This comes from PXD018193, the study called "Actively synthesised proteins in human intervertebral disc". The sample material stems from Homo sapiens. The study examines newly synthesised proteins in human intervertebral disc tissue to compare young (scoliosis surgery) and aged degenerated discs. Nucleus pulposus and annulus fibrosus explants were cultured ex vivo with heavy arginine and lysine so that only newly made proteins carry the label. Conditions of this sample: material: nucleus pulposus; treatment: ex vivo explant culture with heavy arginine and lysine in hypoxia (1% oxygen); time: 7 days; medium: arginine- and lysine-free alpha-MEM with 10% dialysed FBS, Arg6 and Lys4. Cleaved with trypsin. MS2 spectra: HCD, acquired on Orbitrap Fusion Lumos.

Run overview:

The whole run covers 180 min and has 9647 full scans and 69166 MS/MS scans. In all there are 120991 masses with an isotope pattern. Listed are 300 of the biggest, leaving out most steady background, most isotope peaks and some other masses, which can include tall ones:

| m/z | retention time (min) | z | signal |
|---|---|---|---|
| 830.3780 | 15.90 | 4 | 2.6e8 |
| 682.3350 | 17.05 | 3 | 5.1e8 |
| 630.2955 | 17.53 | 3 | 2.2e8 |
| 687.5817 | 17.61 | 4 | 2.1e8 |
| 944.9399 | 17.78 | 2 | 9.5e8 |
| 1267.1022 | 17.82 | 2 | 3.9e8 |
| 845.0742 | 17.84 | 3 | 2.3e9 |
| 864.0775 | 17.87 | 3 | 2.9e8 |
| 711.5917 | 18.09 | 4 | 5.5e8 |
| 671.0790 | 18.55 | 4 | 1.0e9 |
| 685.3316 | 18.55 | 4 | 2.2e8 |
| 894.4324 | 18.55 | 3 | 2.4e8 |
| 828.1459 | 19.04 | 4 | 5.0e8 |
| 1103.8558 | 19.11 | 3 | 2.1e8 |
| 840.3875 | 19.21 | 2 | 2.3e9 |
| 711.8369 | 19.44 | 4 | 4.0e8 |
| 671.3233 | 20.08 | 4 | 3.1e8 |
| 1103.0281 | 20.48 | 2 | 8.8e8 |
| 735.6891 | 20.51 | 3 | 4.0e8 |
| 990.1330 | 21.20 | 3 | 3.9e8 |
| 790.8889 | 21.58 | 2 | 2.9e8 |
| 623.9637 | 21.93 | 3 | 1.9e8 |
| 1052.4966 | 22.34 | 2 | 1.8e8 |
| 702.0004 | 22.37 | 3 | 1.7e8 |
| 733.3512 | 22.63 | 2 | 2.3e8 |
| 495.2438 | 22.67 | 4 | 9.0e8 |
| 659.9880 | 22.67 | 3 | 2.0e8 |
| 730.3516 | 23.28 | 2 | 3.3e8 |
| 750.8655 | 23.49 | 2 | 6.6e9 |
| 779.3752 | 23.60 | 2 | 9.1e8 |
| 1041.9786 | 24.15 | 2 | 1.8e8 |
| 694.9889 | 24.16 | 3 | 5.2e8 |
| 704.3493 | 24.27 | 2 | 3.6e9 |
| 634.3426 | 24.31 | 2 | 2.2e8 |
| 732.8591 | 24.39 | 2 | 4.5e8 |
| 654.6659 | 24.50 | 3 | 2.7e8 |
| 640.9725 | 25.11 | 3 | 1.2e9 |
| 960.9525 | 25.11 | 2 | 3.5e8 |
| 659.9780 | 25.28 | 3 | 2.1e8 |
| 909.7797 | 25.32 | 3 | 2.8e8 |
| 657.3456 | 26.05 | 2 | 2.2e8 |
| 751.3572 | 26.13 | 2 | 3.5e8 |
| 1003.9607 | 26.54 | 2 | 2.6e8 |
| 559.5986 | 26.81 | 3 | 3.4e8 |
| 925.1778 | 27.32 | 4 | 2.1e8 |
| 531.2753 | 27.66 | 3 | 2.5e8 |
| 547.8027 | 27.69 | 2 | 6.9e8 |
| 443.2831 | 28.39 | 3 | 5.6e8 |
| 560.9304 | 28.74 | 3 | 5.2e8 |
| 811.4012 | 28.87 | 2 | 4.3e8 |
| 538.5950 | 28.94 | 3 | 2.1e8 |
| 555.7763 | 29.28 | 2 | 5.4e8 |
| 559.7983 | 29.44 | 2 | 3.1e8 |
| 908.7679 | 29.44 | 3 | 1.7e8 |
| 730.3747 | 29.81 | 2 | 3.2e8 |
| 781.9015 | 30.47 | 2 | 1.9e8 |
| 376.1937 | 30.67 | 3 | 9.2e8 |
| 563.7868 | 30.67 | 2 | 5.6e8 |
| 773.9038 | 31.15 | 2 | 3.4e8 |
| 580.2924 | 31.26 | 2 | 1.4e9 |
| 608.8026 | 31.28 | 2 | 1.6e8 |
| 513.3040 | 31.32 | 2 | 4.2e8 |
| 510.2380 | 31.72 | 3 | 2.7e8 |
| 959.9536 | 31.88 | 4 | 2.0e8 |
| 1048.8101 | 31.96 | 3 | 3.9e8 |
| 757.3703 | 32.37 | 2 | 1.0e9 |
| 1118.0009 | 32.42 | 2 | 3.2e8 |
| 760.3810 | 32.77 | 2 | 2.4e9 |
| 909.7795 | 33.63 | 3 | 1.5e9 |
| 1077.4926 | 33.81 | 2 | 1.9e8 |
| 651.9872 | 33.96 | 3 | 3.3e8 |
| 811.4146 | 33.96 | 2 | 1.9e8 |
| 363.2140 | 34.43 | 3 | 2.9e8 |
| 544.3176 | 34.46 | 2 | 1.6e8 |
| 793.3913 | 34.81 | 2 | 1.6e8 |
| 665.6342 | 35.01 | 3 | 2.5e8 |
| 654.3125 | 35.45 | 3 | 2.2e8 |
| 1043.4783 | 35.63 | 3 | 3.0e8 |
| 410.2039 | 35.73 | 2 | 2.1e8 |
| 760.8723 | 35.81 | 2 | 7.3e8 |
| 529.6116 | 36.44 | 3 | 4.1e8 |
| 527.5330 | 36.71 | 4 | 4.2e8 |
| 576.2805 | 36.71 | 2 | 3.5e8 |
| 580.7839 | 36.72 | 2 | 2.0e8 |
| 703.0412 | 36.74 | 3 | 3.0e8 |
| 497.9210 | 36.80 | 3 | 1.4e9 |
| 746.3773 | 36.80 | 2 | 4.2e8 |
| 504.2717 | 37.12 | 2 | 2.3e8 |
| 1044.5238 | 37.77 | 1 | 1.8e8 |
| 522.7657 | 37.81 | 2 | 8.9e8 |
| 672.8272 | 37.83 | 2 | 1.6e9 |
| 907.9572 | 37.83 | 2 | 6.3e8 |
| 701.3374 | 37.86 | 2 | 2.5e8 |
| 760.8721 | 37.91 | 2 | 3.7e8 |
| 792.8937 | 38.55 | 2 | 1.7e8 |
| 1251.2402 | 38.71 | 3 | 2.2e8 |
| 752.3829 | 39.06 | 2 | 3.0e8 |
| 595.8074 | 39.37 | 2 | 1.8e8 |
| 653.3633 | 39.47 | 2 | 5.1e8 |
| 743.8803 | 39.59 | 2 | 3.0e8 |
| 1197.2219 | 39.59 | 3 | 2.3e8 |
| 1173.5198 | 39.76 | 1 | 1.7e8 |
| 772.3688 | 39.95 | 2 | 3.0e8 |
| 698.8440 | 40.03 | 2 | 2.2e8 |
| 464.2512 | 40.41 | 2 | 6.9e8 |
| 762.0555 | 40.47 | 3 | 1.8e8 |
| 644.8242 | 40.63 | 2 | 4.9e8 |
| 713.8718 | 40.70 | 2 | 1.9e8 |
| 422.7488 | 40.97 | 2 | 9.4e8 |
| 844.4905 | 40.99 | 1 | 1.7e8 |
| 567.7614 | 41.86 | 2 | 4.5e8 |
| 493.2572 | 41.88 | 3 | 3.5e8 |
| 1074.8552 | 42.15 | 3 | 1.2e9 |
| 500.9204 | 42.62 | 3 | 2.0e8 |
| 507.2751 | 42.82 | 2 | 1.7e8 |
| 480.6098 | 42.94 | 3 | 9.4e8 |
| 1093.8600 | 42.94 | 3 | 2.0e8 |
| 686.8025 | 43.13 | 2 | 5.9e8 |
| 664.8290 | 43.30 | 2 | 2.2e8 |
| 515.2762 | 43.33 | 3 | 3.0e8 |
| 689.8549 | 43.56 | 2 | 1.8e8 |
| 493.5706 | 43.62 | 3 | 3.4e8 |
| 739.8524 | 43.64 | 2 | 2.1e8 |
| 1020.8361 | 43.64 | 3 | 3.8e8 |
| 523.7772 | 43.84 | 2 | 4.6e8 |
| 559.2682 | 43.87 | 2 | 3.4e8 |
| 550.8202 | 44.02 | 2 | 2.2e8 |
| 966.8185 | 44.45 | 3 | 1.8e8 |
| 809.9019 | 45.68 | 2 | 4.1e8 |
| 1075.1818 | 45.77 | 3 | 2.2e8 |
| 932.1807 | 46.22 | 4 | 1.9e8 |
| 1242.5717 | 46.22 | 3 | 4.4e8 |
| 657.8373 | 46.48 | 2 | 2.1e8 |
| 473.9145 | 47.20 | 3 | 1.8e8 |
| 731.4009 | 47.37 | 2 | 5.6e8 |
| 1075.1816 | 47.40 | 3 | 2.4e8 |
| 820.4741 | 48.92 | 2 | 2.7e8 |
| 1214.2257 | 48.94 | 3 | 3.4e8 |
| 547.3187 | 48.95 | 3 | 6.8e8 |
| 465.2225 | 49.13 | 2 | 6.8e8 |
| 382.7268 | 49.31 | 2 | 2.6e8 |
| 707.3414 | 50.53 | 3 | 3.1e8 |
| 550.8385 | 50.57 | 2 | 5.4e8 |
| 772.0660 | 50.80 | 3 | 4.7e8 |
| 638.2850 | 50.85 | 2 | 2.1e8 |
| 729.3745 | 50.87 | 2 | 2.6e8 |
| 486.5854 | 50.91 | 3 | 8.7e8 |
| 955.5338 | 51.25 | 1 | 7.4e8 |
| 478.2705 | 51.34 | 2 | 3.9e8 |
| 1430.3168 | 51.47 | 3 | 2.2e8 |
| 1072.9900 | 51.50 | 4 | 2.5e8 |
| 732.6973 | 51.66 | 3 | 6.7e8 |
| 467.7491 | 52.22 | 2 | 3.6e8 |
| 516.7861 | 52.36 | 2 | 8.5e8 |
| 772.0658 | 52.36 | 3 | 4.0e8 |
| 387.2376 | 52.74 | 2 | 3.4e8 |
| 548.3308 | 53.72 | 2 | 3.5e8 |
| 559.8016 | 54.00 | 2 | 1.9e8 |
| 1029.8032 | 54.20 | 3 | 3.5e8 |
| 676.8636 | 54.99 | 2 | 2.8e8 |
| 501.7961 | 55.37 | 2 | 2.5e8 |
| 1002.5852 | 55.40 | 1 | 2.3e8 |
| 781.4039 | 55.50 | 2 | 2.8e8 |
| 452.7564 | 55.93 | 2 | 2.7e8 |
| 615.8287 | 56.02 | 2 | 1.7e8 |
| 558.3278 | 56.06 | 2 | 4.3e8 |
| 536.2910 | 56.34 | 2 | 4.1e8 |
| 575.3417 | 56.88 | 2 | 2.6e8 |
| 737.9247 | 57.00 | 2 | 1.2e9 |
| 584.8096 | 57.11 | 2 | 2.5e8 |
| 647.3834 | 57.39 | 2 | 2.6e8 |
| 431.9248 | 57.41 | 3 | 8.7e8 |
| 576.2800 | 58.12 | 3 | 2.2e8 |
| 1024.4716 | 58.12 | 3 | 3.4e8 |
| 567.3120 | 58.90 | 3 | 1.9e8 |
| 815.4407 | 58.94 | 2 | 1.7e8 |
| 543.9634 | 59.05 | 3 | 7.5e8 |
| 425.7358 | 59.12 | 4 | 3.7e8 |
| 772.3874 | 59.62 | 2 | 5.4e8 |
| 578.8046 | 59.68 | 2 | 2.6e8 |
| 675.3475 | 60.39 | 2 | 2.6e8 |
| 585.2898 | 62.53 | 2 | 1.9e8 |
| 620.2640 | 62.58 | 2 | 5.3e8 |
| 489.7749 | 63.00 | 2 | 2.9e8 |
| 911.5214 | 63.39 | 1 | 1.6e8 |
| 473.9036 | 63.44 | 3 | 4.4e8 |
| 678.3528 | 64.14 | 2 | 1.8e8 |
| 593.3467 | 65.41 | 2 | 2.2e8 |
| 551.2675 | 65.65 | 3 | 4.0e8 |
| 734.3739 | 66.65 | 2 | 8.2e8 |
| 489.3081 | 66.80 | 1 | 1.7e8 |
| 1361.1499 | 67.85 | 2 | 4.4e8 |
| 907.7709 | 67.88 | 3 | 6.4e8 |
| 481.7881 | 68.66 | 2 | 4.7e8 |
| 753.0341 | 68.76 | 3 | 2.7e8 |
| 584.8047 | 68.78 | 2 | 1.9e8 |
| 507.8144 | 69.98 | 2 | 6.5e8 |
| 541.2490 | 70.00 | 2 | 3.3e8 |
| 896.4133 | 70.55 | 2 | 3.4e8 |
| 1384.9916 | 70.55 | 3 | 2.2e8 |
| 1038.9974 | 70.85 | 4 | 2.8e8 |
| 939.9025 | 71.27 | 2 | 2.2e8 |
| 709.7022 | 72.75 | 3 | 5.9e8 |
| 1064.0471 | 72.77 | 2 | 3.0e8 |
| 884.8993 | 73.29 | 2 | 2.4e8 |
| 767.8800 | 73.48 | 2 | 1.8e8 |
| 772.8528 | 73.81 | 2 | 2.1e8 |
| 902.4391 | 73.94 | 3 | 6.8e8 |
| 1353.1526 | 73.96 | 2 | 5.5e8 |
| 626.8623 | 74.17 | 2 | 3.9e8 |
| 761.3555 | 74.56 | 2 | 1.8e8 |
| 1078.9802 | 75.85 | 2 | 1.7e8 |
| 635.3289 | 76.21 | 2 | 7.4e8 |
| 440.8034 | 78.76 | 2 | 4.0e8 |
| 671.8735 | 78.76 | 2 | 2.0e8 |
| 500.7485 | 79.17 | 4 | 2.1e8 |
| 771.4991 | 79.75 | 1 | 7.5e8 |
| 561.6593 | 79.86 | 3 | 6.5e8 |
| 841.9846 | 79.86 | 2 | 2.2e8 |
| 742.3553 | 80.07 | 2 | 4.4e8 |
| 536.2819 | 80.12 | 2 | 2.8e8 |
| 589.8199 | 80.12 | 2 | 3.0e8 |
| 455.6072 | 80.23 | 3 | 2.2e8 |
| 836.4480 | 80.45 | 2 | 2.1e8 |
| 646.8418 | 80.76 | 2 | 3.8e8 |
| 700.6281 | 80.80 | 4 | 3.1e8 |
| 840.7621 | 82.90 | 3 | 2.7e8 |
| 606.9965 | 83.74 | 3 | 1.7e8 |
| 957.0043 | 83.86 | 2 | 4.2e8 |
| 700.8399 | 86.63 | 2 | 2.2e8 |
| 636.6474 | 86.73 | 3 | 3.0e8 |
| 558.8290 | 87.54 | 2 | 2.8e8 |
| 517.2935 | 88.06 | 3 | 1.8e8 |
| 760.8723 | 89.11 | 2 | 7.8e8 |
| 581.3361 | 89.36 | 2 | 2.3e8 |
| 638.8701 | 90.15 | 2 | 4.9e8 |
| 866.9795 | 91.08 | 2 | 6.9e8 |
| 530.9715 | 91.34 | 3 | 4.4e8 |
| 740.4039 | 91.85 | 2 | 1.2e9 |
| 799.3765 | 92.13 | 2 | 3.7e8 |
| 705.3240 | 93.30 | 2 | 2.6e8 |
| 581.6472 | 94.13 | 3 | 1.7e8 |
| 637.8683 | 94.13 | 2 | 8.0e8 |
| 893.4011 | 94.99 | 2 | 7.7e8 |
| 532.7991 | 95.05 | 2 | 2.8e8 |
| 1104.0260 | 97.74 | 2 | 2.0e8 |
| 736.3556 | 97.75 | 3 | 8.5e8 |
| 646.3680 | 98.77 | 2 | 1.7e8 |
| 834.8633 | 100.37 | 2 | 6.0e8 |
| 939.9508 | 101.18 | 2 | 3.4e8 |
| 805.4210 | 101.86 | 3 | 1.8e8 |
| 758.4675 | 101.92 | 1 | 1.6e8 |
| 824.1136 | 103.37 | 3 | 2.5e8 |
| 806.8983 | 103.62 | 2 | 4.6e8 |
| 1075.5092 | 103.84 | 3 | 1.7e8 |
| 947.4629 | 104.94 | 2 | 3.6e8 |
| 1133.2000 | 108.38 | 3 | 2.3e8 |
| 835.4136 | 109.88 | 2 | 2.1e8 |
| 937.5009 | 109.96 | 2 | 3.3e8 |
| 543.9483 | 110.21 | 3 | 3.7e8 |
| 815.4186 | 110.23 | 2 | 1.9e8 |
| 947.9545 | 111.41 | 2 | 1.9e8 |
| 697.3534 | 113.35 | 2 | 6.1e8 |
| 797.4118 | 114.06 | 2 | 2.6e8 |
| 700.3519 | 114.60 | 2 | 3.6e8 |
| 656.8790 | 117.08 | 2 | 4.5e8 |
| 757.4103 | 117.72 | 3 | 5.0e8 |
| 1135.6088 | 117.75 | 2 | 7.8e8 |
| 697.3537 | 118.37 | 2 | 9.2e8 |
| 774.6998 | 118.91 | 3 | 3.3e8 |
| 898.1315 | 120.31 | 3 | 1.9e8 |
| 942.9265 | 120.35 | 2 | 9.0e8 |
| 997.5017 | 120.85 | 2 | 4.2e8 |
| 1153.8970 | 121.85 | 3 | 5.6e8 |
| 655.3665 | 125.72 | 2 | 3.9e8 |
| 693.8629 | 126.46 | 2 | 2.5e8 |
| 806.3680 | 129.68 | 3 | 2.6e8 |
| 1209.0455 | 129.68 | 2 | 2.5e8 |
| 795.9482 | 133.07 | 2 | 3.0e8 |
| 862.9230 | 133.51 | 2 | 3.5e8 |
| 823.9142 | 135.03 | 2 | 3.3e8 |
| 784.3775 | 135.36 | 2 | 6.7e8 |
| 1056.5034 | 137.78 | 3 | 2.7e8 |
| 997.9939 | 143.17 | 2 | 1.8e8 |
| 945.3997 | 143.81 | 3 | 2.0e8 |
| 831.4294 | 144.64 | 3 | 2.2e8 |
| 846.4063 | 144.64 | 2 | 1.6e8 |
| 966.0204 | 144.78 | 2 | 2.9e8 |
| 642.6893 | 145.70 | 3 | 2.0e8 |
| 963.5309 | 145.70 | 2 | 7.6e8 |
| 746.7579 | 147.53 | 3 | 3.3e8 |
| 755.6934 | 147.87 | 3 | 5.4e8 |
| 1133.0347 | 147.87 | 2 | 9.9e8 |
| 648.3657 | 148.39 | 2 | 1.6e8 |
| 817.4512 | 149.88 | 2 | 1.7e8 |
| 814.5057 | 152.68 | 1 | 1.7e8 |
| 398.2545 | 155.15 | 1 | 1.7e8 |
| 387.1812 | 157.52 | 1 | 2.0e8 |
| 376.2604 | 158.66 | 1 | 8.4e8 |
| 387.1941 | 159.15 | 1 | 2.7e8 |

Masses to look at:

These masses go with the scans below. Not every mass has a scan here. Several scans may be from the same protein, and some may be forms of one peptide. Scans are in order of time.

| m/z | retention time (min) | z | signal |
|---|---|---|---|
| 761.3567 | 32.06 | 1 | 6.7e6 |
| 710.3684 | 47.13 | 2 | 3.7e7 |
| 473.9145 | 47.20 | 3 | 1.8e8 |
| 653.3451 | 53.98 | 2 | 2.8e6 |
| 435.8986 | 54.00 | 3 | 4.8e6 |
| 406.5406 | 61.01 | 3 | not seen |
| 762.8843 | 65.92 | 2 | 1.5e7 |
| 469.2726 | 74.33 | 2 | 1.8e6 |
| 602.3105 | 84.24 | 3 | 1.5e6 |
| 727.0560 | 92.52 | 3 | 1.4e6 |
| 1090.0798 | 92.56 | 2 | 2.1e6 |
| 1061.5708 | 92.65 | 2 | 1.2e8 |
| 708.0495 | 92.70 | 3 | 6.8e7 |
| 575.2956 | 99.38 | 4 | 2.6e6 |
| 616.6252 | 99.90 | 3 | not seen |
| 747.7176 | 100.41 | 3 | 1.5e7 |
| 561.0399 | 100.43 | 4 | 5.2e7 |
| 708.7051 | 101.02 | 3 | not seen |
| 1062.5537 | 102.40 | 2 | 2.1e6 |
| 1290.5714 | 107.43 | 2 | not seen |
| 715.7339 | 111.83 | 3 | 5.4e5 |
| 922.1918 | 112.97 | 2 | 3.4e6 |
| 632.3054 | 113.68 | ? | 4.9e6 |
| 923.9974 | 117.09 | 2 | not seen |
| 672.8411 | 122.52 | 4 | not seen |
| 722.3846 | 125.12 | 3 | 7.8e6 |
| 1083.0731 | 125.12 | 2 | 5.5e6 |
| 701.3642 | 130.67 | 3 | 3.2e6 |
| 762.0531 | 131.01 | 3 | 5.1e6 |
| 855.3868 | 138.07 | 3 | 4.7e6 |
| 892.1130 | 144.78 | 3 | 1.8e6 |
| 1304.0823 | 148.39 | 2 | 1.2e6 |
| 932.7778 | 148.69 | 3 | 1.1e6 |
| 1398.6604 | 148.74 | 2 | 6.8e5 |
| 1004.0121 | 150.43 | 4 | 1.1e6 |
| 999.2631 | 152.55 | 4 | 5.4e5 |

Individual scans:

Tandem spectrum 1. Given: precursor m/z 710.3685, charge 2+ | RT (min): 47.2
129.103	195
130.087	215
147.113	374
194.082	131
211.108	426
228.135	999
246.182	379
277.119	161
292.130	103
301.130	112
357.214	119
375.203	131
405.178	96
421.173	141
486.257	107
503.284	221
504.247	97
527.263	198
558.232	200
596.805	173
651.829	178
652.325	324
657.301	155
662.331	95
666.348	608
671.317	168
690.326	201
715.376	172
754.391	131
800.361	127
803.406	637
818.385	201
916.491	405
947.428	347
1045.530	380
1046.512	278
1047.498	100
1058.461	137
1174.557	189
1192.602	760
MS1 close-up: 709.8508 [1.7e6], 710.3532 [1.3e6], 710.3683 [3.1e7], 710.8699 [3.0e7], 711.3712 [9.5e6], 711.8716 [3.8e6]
Top hit: VQFELHYQEVK (very high, 99%)
Source protein: Inter-alpha-trypsin inhibitor heavy chain H2 (ITIH2, P19823)
Peak labels: y1-H2O = 129.103; y1-NH3 = 130.087; y1 = 147.113; b2-NH3 = 211.108; b2 = 228.135; y2 = 246.182; FE internal = 277.119; YQ internal = 292.130; HY internal = 301.130; y3-H2O = 357.214; b3 = 375.203; QFE internal = 405.178; YQE internal = 421.173; y4-NH3 = 486.257; y4 = 503.284; b4 = 504.247; FELH internal = 527.263; HYQE internal = 558.232; y9++ = 596.805; y10-H2O++ = 651.829; y10-NH3++ = 652.325; y5 = 666.348; b6 = 754.391; y6 = 803.406; y7 = 916.491; b9 = 1174.557; y9 = 1192.602

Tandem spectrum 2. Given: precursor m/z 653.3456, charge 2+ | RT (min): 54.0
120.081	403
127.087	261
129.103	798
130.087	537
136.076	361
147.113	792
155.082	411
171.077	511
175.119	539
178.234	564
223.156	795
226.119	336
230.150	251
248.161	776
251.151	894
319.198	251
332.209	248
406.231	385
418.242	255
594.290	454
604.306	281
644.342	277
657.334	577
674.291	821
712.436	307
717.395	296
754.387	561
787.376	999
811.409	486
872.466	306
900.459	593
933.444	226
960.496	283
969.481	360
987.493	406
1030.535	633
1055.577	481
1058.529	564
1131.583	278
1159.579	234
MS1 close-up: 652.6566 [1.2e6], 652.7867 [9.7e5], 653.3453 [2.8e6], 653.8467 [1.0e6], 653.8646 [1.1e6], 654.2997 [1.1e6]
Top hit: TWRN[Deamidated]DLISATK (high, 95%)
Source protein: Inter-alpha-trypsin inhibitor heavy chain H2 (ITIH2, P19823)
Peak labels: y1-H2O = 129.103; y1-NH3 = 130.087; y1 = 147.113; y2-H2O = 230.150; y2 = 248.161; y3 = 319.198; y4 = 406.231; p-H2O++ = 644.342; b5 = 674.291; b6 = 787.376; a7 = 872.466; b7 = 900.459; b8-H2O = 969.481; b8 = 987.493; a9 = 1030.535; b9 = 1058.529; a10 = 1131.583; b10 = 1159.579

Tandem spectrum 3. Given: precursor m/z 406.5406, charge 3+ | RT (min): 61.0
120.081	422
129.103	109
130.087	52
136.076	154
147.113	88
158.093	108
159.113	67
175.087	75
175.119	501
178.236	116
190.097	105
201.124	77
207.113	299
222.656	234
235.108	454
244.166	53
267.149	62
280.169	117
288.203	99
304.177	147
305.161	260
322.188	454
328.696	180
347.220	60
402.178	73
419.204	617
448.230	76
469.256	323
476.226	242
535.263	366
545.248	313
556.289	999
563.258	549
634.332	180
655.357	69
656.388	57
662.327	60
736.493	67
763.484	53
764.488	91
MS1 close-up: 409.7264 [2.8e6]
Top hit: RFN[Deamidated]GSVSFFR (very high, 99%)
Source protein: Microfibril-associated glycoprotein 4 (MFAP4, P55083)
Peak labels: imm F = 120.081; y1-NH3 = 158.093; y1 = 175.119; SF-CO internal = 207.113; SF internal = 235.108; b2 = 304.177; y2-NH3 = 305.161; y2 = 322.188; b3-NH3 = 402.178; b3 = 419.204; a4 = 448.230; y3 = 469.256; b4 = 476.226; a5 = 535.263; b5-H2O = 545.248; y4 = 556.289; b5 = 563.258; a6 = 634.332; y5 = 655.357; b6 = 662.327

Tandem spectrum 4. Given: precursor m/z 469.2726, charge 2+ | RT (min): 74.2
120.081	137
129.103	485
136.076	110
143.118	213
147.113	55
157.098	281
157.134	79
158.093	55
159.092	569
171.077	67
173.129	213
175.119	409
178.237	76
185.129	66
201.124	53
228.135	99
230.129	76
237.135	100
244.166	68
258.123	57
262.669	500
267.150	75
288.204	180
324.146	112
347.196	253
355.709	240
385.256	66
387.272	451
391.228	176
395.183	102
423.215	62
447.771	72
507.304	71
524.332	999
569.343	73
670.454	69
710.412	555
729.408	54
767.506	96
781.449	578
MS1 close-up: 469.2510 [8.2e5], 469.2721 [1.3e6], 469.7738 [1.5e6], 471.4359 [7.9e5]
Top hit: [Carbamyl]-IAWHVIR (high, 90%)
Source protein: Carboxypeptidase B2 (CPB2, Q96IY4)
Peak labels: a1 = 129.103; b1 = 157.098; y1-NH3 = 158.093; imm W = 159.092; y1 = 175.119; b2 = 228.135; AW-CO internal = 230.129; HV internal = 237.135; AW internal = 258.123; y4++ = 262.669; y2 = 288.204; WH internal = 324.146; y5-NH3++ = 347.196; y5++ = 355.709; y3 = 387.272; y6++ = 391.228; AWH internal = 395.183; WHV internal = 423.215; y4-NH3 = 507.304; y4 = 524.332; y5 = 710.412; y6 = 781.449

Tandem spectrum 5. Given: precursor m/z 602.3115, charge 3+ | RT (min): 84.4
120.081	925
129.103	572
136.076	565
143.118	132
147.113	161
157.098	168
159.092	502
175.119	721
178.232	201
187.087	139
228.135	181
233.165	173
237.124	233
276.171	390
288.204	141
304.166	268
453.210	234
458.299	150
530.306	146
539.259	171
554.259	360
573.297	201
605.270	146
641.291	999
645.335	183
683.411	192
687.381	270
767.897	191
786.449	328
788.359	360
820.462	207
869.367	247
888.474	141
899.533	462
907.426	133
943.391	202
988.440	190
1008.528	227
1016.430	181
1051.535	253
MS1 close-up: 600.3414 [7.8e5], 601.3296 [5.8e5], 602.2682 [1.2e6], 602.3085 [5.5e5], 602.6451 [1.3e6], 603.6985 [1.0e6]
Top hit: [Carbamyl]-VQFELHYQEVKWR (very low, 30%)
Source protein: Inter-alpha-trypsin inhibitor heavy chain H2 (ITIH2, P19823), if the peptide is right
Peak labels: imm F = 120.081; imm Y = 136.076; imm W = 159.092; y1 = 175.119; y8++ = 573.297; y11++ = 767.897; y7 = 1008.528

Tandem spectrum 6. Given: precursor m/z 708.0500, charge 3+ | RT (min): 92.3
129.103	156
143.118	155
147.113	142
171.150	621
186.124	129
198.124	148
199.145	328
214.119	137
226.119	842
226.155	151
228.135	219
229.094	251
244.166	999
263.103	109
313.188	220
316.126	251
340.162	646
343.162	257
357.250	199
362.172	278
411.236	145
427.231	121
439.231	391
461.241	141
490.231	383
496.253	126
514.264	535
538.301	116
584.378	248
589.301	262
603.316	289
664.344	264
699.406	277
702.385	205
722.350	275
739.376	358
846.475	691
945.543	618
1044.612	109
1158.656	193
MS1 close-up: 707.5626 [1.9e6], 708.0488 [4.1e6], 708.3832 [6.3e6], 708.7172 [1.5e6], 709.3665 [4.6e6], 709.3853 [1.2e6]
Top hit: VVNNSPQPQNVVFDVQIPK (very high, 99%)
Source protein: Inter-alpha-trypsin inhibitor heavy chain H2 (ITIH2, P19823)
Peak labels: y1-H2O = 129.103; y1 = 147.113; a2 = 171.150; VN-CO internal = 186.124; PQ-CO internal = 198.124; b2 = 199.145; VN internal = 214.119; PQ internal = 226.119; y2-H2O = 226.155; VQ internal = 228.135; NN internal = 229.094; y2 = 244.166; FD internal = 263.103; b3 = 313.188; NNS internal = 316.126; PQN internal = 340.162; DVQ internal = 343.162; y3 = 357.250; VFD internal = 362.172; b4 = 427.231; PQNV internal = 439.231; VVFD internal = 461.241; FDVQ internal = 490.231; b5-H2O = 496.253; b5 = 514.264; PQNVV internal = 538.301; y5 = 584.378; PQPQNV internal = 664.344; y6 = 699.406; b7-NH3 = 722.350; b7 = 739.376; y7 = 846.475; y8 = 945.543; y9 = 1044.612; y10 = 1158.656

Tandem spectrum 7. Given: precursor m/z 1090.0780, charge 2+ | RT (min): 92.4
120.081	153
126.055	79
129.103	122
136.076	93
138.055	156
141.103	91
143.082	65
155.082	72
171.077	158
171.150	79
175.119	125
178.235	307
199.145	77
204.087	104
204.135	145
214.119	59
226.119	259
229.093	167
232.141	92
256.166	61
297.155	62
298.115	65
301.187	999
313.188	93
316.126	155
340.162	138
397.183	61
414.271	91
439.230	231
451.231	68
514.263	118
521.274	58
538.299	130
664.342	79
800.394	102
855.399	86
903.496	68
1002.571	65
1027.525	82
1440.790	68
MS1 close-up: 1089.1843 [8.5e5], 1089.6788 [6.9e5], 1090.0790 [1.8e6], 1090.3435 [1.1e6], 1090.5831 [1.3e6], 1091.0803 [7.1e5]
Top hit: unassigned

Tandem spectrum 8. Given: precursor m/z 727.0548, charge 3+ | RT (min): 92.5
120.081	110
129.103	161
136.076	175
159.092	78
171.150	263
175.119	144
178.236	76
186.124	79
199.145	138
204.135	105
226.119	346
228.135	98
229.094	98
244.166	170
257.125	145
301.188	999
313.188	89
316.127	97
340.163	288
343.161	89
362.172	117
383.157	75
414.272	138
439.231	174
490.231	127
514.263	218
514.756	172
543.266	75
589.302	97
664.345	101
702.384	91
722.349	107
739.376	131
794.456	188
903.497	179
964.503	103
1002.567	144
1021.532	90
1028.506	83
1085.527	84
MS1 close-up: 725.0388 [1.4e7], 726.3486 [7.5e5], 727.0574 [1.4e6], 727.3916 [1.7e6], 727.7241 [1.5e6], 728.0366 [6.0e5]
Top hit: no confident match

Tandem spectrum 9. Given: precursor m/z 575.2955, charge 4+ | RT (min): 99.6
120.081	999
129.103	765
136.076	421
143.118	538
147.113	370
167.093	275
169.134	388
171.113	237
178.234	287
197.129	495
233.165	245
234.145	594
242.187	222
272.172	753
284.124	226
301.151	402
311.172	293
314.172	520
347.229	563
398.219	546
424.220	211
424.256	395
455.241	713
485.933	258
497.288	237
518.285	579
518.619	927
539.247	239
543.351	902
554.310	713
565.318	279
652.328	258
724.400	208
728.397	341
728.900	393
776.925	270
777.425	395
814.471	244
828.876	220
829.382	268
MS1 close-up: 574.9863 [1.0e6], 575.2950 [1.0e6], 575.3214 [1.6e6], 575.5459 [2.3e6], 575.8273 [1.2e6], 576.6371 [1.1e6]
Top hit: [Carbamidomethyl]-FLHVPDTFEGHFDGVPVISK (very low, 25%); else FLH[Carbamidomethyl]VPDTFEGHFDGVPVISK (very low, 5%); else FLHVPDTFEGH[Carbamidomethyl]FDGVPVISK (very low, 5%)
Too few site-determining ions to place the modification firmly.
Source protein: Inter-alpha-trypsin inhibitor heavy chain H2 (ITIH2, P19823), if the peptide is right
Peak labels for the leading candidate: imm F = 120.081; y1-H2O = 129.103; y1 = 147.113; y2 = 234.145; y3 = 347.229; b3 = 455.241; y5 = 543.351; b4 = 554.310; y8 = 814.471; b14++ = 828.876; b14++ isotope = 829.382

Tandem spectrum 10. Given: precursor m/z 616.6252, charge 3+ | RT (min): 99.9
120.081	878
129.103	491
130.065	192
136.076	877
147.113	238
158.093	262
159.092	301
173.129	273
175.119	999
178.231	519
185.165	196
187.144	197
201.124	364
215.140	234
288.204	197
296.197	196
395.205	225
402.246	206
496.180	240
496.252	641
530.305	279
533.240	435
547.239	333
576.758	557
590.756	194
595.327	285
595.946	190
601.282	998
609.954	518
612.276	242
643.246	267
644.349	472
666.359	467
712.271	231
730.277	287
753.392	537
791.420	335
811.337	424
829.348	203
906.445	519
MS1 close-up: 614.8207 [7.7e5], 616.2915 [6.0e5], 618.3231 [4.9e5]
Top hit: [Carbamyl]-AEDHFSVIDFNQNIR (high, 85%)
Source protein: Inter-alpha-trypsin inhibitor heavy chain H2 (ITIH2, P19823)
Peak labels: imm F = 120.081; y1-NH3 = 158.093; y1 = 175.119; y2 = 288.204; y3 = 402.246; b4 = 496.180; y4 = 530.305; b5 = 643.246; y5 = 644.349; b6-H2O = 712.271; b6 = 730.277; y6 = 791.420; b7-H2O = 811.337; b7 = 829.348; y7 = 906.445

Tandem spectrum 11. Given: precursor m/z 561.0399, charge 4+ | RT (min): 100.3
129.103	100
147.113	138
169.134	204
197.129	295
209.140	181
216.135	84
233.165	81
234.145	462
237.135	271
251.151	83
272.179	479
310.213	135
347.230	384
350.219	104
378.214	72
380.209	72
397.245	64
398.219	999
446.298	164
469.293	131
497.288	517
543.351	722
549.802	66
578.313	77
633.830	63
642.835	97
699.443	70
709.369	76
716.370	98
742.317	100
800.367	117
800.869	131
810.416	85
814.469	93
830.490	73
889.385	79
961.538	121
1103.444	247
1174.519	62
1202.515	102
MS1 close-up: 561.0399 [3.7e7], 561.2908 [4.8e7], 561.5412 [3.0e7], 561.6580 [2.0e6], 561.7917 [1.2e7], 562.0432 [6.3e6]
Top hit: FLHVPDTFEGHFDGVPVISK (very high, 99%)
Source protein: Inter-alpha-trypsin inhibitor heavy chain H2 (ITIH2, P19823)
Peak labels: y1-H2O = 129.103; y1 = 147.113; VP-CO internal = 169.134; VP internal = 197.129; HV-CO internal = 209.140; y2-H2O = 216.135; a2 = 233.165; y2 = 234.145; HV internal = 237.135; LH internal = 251.151; y5++ = 272.179; PVI internal = 310.213; y3 = 347.230; LHV internal = 350.219; b3-H2O = 380.209; PVIS internal = 397.245; b3 = 398.219; y4 = 446.298; a4 = 469.293; b4 = 497.288; y5 = 543.351; y10++ = 549.802; y11++ = 578.313; y12-H2O++ = 633.830; y12++ = 642.835; y7 = 699.443; b6 = 709.369; y13++ = 716.370; b14++ = 800.367; b14++ isotope = 800.869; b7 = 810.416; y8 = 814.469; y9 = 961.538

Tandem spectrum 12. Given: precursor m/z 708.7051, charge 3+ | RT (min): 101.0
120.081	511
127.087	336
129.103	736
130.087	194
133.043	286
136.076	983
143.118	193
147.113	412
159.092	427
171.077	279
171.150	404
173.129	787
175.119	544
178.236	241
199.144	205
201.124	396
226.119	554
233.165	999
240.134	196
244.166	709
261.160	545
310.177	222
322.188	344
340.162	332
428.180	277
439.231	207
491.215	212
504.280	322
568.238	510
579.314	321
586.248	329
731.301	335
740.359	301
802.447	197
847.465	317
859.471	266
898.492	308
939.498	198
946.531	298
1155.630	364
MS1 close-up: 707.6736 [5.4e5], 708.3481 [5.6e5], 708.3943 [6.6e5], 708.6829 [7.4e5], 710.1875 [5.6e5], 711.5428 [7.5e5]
Top hit: VVNN[Deamidated]SPQPQNVVFDVQ[Deamidated]IPK (low, 40%); else VVN[Deamidated]NSPQPQNVVFDVQ[Deamidated]IPK (very low, 30%); else VVNNSPQ[Deamidated]PQNVVFDVQ[Deamidated]IPK (very low, 10%)
Too few site-determining ions to place the modification firmly.
Source protein: Inter-alpha-trypsin inhibitor heavy chain H2 (ITIH2, P19823)
Peak labels for the leading candidate: imm F = 120.081; y1-H2O = 129.103; y1-NH3 = 130.087; y1 = 147.113; a2 = 171.150; b2 = 199.144; y2 = 244.166; PQN internal = 340.162; N[Deamidated]SPQ internal = 428.180; PQNV internal = 439.231; FDVQ[Deamidated] internal = 491.215; b7 = 740.359; y7 = 847.465; y8 = 946.531

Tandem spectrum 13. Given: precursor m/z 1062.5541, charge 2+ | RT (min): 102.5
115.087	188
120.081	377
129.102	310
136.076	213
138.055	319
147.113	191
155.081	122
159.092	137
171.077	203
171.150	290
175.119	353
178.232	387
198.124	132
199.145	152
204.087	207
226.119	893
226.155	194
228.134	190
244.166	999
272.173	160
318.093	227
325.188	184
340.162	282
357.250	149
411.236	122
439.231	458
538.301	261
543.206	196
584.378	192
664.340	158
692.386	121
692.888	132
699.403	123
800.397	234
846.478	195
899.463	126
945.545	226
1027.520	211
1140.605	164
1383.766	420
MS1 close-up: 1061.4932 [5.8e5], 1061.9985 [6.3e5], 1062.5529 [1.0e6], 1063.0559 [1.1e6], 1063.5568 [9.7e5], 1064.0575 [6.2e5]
Compared with scan 6, the neutral mass is about 1.97 Da heavier. Recurring here: that scan's b2, y1, y2, y3, y5, y6, y7 and y8.
Top hit: VVN[Deamidated]N[Deamidated]SPQPQNVVFDVQIPK (moderate, 65%); else VVNN[Deamidated]SPQ[Deamidated]PQNVVFDVQIPK (very low, 25%); else VVN[Deamidated]NSPQ[Deamidated]PQNVVFDVQIPK (very low, 10%)
Too few site-determining ions to place the modification firmly.
Source protein: Inter-alpha-trypsin inhibitor heavy chain H2 (ITIH2, P19823)
Peak labels for the leading candidate: imm F = 120.081; y1-H2O = 129.102; y1 = 147.113; a2 = 171.150; b2 = 199.145; y2-H2O = 226.155; y2 = 244.166; N[Deamidated]N[Deamidated]S internal = 318.093; PQN internal = 340.162; y3 = 357.250; PQNV internal = 439.231; PQNVV internal = 538.301; y5 = 584.378; PQPQNV internal = 664.340; y12++ = 692.386; y12++ isotope = 692.888; y6 = 699.403; y7 = 846.478; y8 = 945.545; y12 = 1383.766

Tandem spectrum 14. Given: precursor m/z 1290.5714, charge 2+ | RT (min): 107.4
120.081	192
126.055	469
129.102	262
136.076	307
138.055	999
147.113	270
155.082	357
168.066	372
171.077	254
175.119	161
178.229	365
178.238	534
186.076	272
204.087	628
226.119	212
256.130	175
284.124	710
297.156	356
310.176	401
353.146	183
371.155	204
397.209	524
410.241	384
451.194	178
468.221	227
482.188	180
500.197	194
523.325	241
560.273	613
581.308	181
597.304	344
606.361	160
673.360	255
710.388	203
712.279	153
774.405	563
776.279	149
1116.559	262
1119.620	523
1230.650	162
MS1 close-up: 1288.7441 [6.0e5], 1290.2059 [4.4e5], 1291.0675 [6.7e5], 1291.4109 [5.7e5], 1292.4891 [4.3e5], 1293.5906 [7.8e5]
Top hit: SLPGESEEMM[Oxidation]EEVDQVTLYSYK (low, 50%); else SLPGESEEM[Oxidation]MEEVDQVTLYSYK (low, 40%)
Too few site-determining ions to place the modification firmly.
Source protein: Inter-alpha-trypsin inhibitor heavy chain H2 (ITIH2, P19823)
Peak labels for the leading candidate: y1-H2O = 129.102; imm Y = 136.076; y1 = 147.113; PGE internal = 284.124; y2 = 310.176; PGES internal = 371.155; y3 = 397.209; PGESE internal = 500.197; y4 = 560.273; y5 = 673.360; y6 = 774.405; y9 = 1116.559

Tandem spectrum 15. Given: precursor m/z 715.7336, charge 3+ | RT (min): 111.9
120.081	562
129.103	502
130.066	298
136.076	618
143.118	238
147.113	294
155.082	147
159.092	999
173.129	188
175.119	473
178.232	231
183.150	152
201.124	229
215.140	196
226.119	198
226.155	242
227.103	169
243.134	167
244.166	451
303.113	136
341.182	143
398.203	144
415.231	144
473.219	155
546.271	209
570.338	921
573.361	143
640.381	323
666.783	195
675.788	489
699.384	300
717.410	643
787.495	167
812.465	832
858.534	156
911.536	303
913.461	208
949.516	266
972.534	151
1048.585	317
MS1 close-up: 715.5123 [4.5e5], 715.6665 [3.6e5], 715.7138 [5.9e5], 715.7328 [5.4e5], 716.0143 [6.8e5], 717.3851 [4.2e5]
Top hit: [Carbamyl]-LAKHLEVDVWVIEPQGLR (very low, 15%); else LAK[Carbamyl]HLEVDVWVIEPQGLR (very low, 10%)
Too few site-determining ions to place the modification firmly.
Source protein: Inter-alpha-trypsin inhibitor heavy chain H2 (ITIH2, P19823), if the peptide is right
Peak labels for the leading candidate: a1 = 129.103; imm W = 159.092; y1 = 175.119; LE-CO internal = 215.140; PQ internal = 226.119; EP internal = 227.103; LE internal = 243.134; y5 = 570.338; y6 = 699.384; b6-H2O = 717.410; y7 = 812.465; y8 = 911.536; b8 = 949.516; b9 = 1048.585

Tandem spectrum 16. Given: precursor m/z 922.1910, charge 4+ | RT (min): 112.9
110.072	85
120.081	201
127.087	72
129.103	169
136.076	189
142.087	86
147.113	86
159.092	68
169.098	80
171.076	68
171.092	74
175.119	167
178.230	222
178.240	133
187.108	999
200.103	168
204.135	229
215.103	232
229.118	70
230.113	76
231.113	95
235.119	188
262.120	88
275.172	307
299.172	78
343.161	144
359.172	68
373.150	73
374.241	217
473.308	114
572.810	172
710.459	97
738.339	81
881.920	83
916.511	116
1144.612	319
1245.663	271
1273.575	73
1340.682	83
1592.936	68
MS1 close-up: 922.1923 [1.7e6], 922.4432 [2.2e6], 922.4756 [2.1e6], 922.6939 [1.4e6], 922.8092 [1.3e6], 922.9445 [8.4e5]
Top hit: N[Deamidated]VQFNYPHTSVTDVTQNNFHNYFGGSEIVVAGK with an M+1 precursor (high, 85%)
Source protein: Inter-alpha-trypsin inhibitor heavy chain H2 (ITIH2, P19823)
Peak labels: imm H = 110.072; imm F = 120.081; y1-H2O = 129.103; imm Y = 136.076; y1 = 147.113; a2 = 187.108; y2 = 204.135; b2 = 215.103; TQ internal = 230.113; PH internal = 235.119; FN internal = 262.120; y3 = 275.172; b3 = 343.161; y4 = 374.241; y5 = 473.308; y10 = 916.511; y13 = 1340.682

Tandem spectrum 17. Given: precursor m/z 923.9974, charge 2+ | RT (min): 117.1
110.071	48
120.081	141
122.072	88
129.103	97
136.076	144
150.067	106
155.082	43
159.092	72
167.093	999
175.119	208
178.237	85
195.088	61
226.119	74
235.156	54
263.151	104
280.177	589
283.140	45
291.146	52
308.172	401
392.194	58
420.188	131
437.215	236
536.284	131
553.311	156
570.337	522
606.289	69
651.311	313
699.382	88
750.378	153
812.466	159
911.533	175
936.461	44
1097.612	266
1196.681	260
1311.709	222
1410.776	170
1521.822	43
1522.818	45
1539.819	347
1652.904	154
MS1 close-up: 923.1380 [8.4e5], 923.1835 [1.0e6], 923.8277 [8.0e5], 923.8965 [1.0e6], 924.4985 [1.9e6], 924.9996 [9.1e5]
Top hit: [Carbamidomethyl]-HLEVDVWVIEPQGLR (low, 60%); else H[Carbamidomethyl]LEVDVWVIEPQGLR (very low, 30%)
Too few site-determining ions to place the modification firmly.
Source protein: Inter-alpha-trypsin inhibitor heavy chain H2 (ITIH2, P19823)
Peak labels for the leading candidate: imm H = 110.071; imm W = 159.092; a1 = 167.093; y1 = 175.119; b1 = 195.088; PQ internal = 226.119; a2 = 280.177; PQG internal = 283.140; b2 = 308.172; b3 = 437.215; b4 = 536.284; y5-NH3 = 553.311; y5 = 570.337; b5 = 651.311; y6 = 699.382; b6 = 750.378; y7 = 812.466; y8 = 911.533; b7 = 936.461; y9 = 1097.612; y10 = 1196.681; y11 = 1311.709; y12 = 1410.776; y13-H2O = 1521.822; y13-H2O isotope = 1522.818; y13 = 1539.819; y14 = 1652.904

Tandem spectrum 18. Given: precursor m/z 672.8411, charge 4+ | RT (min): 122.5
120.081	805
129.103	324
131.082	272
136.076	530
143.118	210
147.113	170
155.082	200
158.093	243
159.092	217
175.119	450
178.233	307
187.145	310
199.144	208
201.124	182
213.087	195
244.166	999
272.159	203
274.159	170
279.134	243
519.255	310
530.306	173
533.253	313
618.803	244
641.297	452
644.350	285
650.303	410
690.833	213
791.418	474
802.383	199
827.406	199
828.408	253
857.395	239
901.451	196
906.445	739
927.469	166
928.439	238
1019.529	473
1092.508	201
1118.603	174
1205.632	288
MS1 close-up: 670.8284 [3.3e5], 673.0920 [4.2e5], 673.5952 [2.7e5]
Top hit: [Carbamidomethyl]-TILDDLRAEDHFSVIDFNQNIR (very low, 35%)
Source protein: Inter-alpha-trypsin inhibitor heavy chain H2 (ITIH2, P19823), if the peptide is right
Peak labels: imm F = 120.081; a1 = 131.082; y1-NH3 = 158.093; y1 = 175.119; a2 = 244.166; b2 = 272.159; y4 = 530.306; y5 = 644.350; y6 = 791.418; y7 = 906.445; y8 = 1019.529; y9 = 1118.603; y10 = 1205.632

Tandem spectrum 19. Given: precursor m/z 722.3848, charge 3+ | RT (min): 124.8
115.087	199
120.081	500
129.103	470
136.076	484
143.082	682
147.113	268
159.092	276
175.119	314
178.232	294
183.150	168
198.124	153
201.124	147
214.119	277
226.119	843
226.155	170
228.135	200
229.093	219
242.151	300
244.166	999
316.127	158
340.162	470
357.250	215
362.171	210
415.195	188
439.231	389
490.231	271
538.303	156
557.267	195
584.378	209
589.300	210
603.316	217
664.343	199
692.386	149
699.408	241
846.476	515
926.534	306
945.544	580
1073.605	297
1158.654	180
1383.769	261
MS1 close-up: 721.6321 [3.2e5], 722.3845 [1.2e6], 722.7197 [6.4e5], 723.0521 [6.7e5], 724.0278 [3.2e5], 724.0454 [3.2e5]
Against scan 6, the neutral mass is about 43.00 Da heavier. Recurring here: scan 6's y1, y2, y3, y5, y6, y7, y8 and y10. Moved by the same mass: scan 6's b2 to 242.151, b5 to 557.267.
Top hit: [Carbamyl]-VVNNSPQPQNVVFDVQIPK (high, 85%)
Source protein: Inter-alpha-trypsin inhibitor heavy chain H2 (ITIH2, P19823)
Peak labels: a1 = 115.087; imm F = 120.081; y1-H2O = 129.103; b1 = 143.082; y1 = 147.113; PQ-CO internal = 198.124; VN internal = 214.119; PQ internal = 226.119; y2-H2O = 226.155; VQ internal = 228.135; NN internal = 229.093; b2 = 242.151; y2 = 244.166; NNS internal = 316.127; PQN internal = 340.162; y3 = 357.250; VFD internal = 362.171; VNNS internal = 415.195; PQNV internal = 439.231; FDVQ internal = 490.231; PQNVV internal = 538.303; b5 = 557.267; y5 = 584.378; PQPQNV internal = 664.343; y12++ = 692.386; y6 = 699.408; y7 = 846.476; y8 = 945.544; y10 = 1158.654; y12 = 1383.769

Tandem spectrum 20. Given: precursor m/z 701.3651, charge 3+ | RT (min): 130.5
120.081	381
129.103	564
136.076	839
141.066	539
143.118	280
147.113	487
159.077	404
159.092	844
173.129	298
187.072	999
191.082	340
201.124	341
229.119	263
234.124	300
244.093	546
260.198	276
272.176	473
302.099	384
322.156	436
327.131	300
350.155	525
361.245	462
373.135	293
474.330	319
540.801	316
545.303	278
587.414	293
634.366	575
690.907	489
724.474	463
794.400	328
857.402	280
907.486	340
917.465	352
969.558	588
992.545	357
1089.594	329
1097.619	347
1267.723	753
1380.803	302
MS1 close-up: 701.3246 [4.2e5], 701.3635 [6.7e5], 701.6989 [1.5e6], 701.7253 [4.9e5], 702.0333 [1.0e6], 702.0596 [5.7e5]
Top hit: ADGEYWLGLQNMHLLTLK (very high, 99%)
Source protein: Microfibril-associated glycoprotein 4 (MFAP4, P55083)
Peak labels: y1-H2O = 129.103; imm Y = 136.076; y1 = 147.113; a2 = 159.077; imm W = 159.092; b2 = 187.072; b3 = 244.093; y2 = 260.198; DGE internal = 302.099; y3 = 361.245; b4 = 373.135; y4 = 474.330; y9-NH3++ = 540.801; y5 = 587.414; y11++ = 634.366; y12++ = 690.907; y6 = 724.474; y8 = 969.558; y9 = 1097.619; y11 = 1267.723; y12 = 1380.803

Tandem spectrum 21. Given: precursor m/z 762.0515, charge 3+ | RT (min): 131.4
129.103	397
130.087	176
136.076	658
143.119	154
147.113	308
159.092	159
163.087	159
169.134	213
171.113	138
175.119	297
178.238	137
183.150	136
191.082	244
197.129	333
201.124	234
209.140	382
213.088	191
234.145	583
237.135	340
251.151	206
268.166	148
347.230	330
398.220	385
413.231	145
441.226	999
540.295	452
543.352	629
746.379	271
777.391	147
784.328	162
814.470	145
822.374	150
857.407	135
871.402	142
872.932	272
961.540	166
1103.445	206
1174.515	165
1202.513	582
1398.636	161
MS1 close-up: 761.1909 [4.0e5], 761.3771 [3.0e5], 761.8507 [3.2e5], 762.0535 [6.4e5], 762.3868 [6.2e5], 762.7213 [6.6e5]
Top hit: [Carbamyl]-FLHVPDTFEGHFDGVPVISK (low, 40%)
Source protein: Inter-alpha-trypsin inhibitor heavy chain H2 (ITIH2, P19823), if the peptide is right
Peak labels: y1-H2O = 129.103; y1-NH3 = 130.087; y1 = 147.113; a1 = 163.087; VP-CO internal = 169.134; b1 = 191.082; VP internal = 197.129; IS internal = 201.124; HV-CO internal = 209.140; PD internal = 213.088; y2 = 234.145; HV internal = 237.135; LH internal = 251.151; y3 = 347.230; a3 = 413.231; b3 = 441.226; b4 = 540.295; y5 = 543.352; y8 = 814.470; b15++ = 871.402; y16++ = 872.932; y9 = 961.540

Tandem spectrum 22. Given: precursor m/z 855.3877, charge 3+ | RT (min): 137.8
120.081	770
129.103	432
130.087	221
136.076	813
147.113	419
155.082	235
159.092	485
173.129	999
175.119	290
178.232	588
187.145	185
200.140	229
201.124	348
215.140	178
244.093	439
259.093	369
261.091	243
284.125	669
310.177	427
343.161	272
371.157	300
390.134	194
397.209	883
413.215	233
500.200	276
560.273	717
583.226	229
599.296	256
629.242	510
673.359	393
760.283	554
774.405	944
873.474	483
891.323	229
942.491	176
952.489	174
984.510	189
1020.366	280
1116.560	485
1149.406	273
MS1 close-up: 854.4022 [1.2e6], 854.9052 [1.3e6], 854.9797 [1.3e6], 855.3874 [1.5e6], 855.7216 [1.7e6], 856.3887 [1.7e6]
Top hit: SLPGESEEMMEEVDQVTLYSYK (high, 90%)
Source protein: Inter-alpha-trypsin inhibitor heavy chain H2 (ITIH2, P19823)
Peak labels: y1-H2O = 129.103; y1-NH3 = 130.087; imm Y = 136.076; y1 = 147.113; PG internal = 155.082; a2 = 173.129; TL-CO internal = 187.145; b2 = 201.124; TL internal = 215.140; DQ internal = 244.093; EE internal = 259.093; EM internal = 261.091; PGE internal = 284.125; y2 = 310.177; VDQ internal = 343.161; PGES internal = 371.157; EEM internal = 390.134; y3 = 397.209; PGESE internal = 500.200; y4 = 560.273; PGESEE internal = 629.242; y5 = 673.359; y6 = 774.405; y7 = 873.474; y8-NH3 = 984.510; y9 = 1116.560

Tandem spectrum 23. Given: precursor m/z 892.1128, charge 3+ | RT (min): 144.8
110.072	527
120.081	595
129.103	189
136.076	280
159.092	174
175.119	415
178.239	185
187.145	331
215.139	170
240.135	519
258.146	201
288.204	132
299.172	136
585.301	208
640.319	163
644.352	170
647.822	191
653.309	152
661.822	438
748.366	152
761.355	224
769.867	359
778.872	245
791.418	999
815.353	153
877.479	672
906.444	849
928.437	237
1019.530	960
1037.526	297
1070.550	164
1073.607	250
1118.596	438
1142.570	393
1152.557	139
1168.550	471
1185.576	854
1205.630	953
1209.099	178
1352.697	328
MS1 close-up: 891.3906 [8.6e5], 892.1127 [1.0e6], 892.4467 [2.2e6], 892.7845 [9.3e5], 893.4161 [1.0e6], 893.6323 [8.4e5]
Against scan 10, this peptide measures about 826.46 Da heavier. Shared peaks include scan 10's y1, y2, y5, y6 and y7.
Top hit: [Carbamyl]-TILDDLRAEDHFSVIDFNQNIR (high, 90%)
Source protein: Inter-alpha-trypsin inhibitor heavy chain H2 (ITIH2, P19823)
Peak labels: imm H = 110.072; imm F = 120.081; y1 = 175.119; b2-H2O = 240.135; b2 = 258.146; y2 = 288.204; y5 = 644.352; b11-NH3++ = 653.309; b11++ = 661.822; b13-H2O++ = 769.867; b13++ = 778.872; y6 = 791.418; y7 = 906.444; y8 = 1019.530; y17++ = 1037.526; b9 = 1070.550; y9 = 1118.596; y19++ = 1152.557; b10-NH3 = 1168.550; b10 = 1185.576; y10 = 1205.630; y20++ = 1209.099; y11 = 1352.697

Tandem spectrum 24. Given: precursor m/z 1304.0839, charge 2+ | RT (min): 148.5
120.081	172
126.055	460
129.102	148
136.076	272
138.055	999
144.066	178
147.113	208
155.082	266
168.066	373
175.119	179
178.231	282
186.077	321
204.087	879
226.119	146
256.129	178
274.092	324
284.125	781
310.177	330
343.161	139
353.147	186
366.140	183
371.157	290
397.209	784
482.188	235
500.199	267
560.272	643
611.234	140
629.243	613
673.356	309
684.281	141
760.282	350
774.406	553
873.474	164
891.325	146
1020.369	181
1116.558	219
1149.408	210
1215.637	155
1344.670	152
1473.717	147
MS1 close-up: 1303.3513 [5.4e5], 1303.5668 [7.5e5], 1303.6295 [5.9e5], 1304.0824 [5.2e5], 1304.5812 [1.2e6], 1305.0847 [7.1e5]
Against scan 22, this peptide measures about 43.01 Da heavier. The peaks in common include that scan's y1, y2, y3, y4, y5, y6, y7 and y9.
Top hit: [Carbamyl]-SLPGESEEMMEEVDQVTLYSYK (low, 60%)
Source protein: Inter-alpha-trypsin inhibitor heavy chain H2 (ITIH2, P19823), if the peptide is right
Peak labels: y1-H2O = 129.102; imm Y = 136.076; y1 = 147.113; b2-H2O = 226.119; PGE internal = 284.125; y2 = 310.177; VDQ internal = 343.161; PGES internal = 371.157; y3 = 397.209; PGESE internal = 500.199; y4 = 560.272; PGESEE internal = 629.243; y5 = 673.356; y6 = 774.406; y7 = 873.474; y9 = 1116.558; y10 = 1215.637; y11 = 1344.670; y12 = 1473.717

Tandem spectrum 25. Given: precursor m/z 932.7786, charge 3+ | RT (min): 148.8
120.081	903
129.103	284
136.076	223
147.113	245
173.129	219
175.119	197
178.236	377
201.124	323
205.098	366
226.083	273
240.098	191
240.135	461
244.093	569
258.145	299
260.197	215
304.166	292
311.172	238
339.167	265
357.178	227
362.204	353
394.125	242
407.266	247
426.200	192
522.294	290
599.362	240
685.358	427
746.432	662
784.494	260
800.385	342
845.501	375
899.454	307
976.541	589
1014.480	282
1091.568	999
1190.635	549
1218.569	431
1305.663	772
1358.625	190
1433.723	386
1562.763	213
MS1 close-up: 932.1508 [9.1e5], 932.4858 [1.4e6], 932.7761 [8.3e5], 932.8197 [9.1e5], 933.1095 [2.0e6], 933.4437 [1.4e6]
Top hit: ENIQDNISLFSLGM[Oxidation]GFDVDYDFLK (high, 90%)
Source protein: Inter-alpha-trypsin inhibitor heavy chain H2 (ITIH2, P19823)
Peak labels: imm F = 120.081; y1-H2O = 129.103; imm Y = 136.076; y1 = 147.113; b2-H2O = 226.083; SLG-H2O internal = 240.135; b2 = 244.093; SLG internal = 258.145; y2 = 260.197; b3-H2O = 339.167; b3 = 357.178; DYD internal = 394.125; y3 = 407.266; y4 = 522.294; y5 = 685.358; y6 = 800.385; y7 = 899.454; y8 = 1014.480; y10 = 1218.569; y12-CH4SO = 1358.625

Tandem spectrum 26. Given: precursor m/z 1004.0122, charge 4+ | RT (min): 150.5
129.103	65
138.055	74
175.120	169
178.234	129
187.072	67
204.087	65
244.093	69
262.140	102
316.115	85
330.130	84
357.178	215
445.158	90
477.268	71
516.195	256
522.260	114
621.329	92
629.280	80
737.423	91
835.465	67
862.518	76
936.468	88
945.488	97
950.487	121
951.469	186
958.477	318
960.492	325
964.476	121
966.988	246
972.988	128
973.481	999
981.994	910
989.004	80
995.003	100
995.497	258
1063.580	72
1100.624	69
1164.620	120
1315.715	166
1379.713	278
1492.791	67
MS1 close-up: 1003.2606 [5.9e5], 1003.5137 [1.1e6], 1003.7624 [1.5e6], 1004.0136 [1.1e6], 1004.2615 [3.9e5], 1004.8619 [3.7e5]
Top hit: LDQIESVITATSANTQLVLETLAQM[Oxidation]DDLQDFLSKDK with an M+3 precursor (low, 50%)
Source protein: Inter-alpha-trypsin inhibitor heavy chain H2 (ITIH2, P19823), if the peptide is right
Peak labels: y1-H2O = 129.103; y2 = 262.140; b3 = 357.178; y4 = 477.268; y6 = 737.423

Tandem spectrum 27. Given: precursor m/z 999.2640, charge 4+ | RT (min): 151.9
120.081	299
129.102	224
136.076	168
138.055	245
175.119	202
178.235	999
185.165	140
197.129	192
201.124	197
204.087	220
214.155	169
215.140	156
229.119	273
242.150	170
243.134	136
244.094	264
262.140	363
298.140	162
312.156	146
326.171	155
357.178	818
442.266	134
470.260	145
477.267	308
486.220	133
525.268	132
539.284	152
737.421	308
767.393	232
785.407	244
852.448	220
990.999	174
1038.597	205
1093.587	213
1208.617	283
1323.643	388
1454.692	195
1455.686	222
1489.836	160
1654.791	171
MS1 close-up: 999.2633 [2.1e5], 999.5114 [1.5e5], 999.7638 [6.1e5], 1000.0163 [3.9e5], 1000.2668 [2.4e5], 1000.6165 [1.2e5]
Top hit: LDQIESVITATSANTQLVLETLAQMDDLQDFLSKDK (high, 90%)
Source protein: Inter-alpha-trypsin inhibitor heavy chain H2 (ITIH2, P19823)
Peak labels: imm F = 120.081; y1-H2O = 129.102; IT-H2O internal = 197.129; a2 = 201.124; QI-CO internal = 214.155; IT internal = 215.140; b2 = 229.119; QI internal = 242.150; IE internal = 243.134; DQ internal = 244.094; y2 = 262.140; b3 = 357.178; a4 = 442.266; b4 = 470.260; y4 = 477.267; DQIE internal = 486.220; y6 = 737.421; b7-H2O = 767.393; b7 = 785.407; y7 = 852.448; y9 = 1093.587; y10 = 1208.617; y11 = 1323.643; y12 = 1454.692; y12 isotope = 1455.686

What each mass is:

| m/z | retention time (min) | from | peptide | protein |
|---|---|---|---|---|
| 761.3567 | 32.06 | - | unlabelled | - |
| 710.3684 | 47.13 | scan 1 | VQFELHYQEVK | ITIH2 |
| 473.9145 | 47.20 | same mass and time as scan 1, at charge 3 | VQFELHYQEVK | ITIH2 |
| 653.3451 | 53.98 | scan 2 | TWRN[Deamidated]DLISATK | ITIH2 |
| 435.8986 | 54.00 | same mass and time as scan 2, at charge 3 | TWRN[Deamidated]DLISATK | ITIH2 |
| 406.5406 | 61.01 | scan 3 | RFN[Deamidated]GSVSFFR | MFAP4 |
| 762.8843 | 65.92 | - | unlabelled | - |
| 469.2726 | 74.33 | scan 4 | [Carbamyl]-IAWHVIR | CPB2 |
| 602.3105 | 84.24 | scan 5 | [Carbamyl]-VQFELHYQEVKWR (only a guess) | ITIH2, if the peptide is right |
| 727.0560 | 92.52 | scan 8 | unlabelled | - |
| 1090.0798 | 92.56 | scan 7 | unlabelled | - |
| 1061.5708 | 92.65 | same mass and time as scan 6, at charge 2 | VVNNSPQPQNVVFDVQIPK | ITIH2 |
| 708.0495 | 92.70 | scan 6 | VVNNSPQPQNVVFDVQIPK | ITIH2 |
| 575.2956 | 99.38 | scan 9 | [Carbamidomethyl]-FLHVPDTFEGHFDGVPVISK (only a guess) | ITIH2, if the peptide is right |
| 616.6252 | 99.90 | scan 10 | [Carbamyl]-AEDHFSVIDFNQNIR | ITIH2 |
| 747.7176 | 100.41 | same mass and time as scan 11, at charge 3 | FLHVPDTFEGHFDGVPVISK | ITIH2 |
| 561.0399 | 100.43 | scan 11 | FLHVPDTFEGHFDGVPVISK | ITIH2 |
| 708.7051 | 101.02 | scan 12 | VVNN[Deamidated]SPQPQNVVFDVQ[Deamidated]IPK (site uncertain) | ITIH2 |
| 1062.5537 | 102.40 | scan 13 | VVN[Deamidated]N[Deamidated]SPQPQNVVFDVQIPK (site uncertain) | ITIH2 |
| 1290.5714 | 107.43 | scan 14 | SLPGESEEMM[Oxidation]EEVDQVTLYSYK (site uncertain) | ITIH2 |
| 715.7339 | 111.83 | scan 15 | [Carbamyl]-LAKHLEVDVWVIEPQGLR (only a guess) | ITIH2, if the peptide is right |
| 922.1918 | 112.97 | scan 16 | N[Deamidated]VQFNYPHTSVTDVTQNNFHNYFGGSEIVVAGK with an M+1 precursor | ITIH2 |
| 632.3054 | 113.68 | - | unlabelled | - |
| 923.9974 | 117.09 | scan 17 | [Carbamidomethyl]-HLEVDVWVIEPQGLR (site uncertain) | ITIH2 |
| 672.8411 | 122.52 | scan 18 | [Carbamidomethyl]-TILDDLRAEDHFSVIDFNQNIR (only a guess) | ITIH2, if the peptide is right |
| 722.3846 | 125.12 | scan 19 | [Carbamyl]-VVNNSPQPQNVVFDVQIPK | ITIH2 |
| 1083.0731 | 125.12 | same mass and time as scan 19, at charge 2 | [Carbamyl]-VVNNSPQPQNVVFDVQIPK | ITIH2 |
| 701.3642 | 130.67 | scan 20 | ADGEYWLGLQNMHLLTLK | MFAP4 |
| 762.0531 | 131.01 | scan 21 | [Carbamyl]-FLHVPDTFEGHFDGVPVISK (only a guess) | ITIH2, if the peptide is right |
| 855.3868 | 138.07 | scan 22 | SLPGESEEMMEEVDQVTLYSYK | ITIH2 |
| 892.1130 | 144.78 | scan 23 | [Carbamyl]-TILDDLRAEDHFSVIDFNQNIR | ITIH2 |
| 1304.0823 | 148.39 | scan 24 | [Carbamyl]-SLPGESEEMMEEVDQVTLYSYK (uncertain) | ITIH2, if the peptide is right |
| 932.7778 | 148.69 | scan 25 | ENIQDNISLFSLGM[Oxidation]GFDVDYDFLK | ITIH2 |
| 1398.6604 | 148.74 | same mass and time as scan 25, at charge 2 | ENIQDNISLFSLGM[Oxidation]GFDVDYDFLK | ITIH2 |
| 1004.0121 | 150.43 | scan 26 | LDQIESVITATSANTQLVLETLAQM[Oxidation]DDLQDFLSKDK with an M+3 precursor (uncertain) | ITIH2, if the peptide is right |
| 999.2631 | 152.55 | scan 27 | LDQIESVITATSANTQLVLETLAQMDDLQDFLSKDK | ITIH2 |

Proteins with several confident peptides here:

- Scans 1, 2, 6, 10, 11, 12, 13, 14, 16, 17, 19, 22, 23, 25 and 27: 11 peptides of Inter-alpha-trypsin inhibitor heavy chain H2 (ITIH2, P19823). These scans cover residues 55-76, 94-112, 177-187, 208-242, 335-367, 440-463, 500-532 and 538-573 of its 946 residues. Scans 5, 9, 15, 18, 21, 24 and 26 may belong here too.
- Scans 3 and 20: 2 peptides of Microfibril-associated glycoprotein 4 (MFAP4, P55083). These scans cover residues 85-94 and 106-123 of its 255 residues.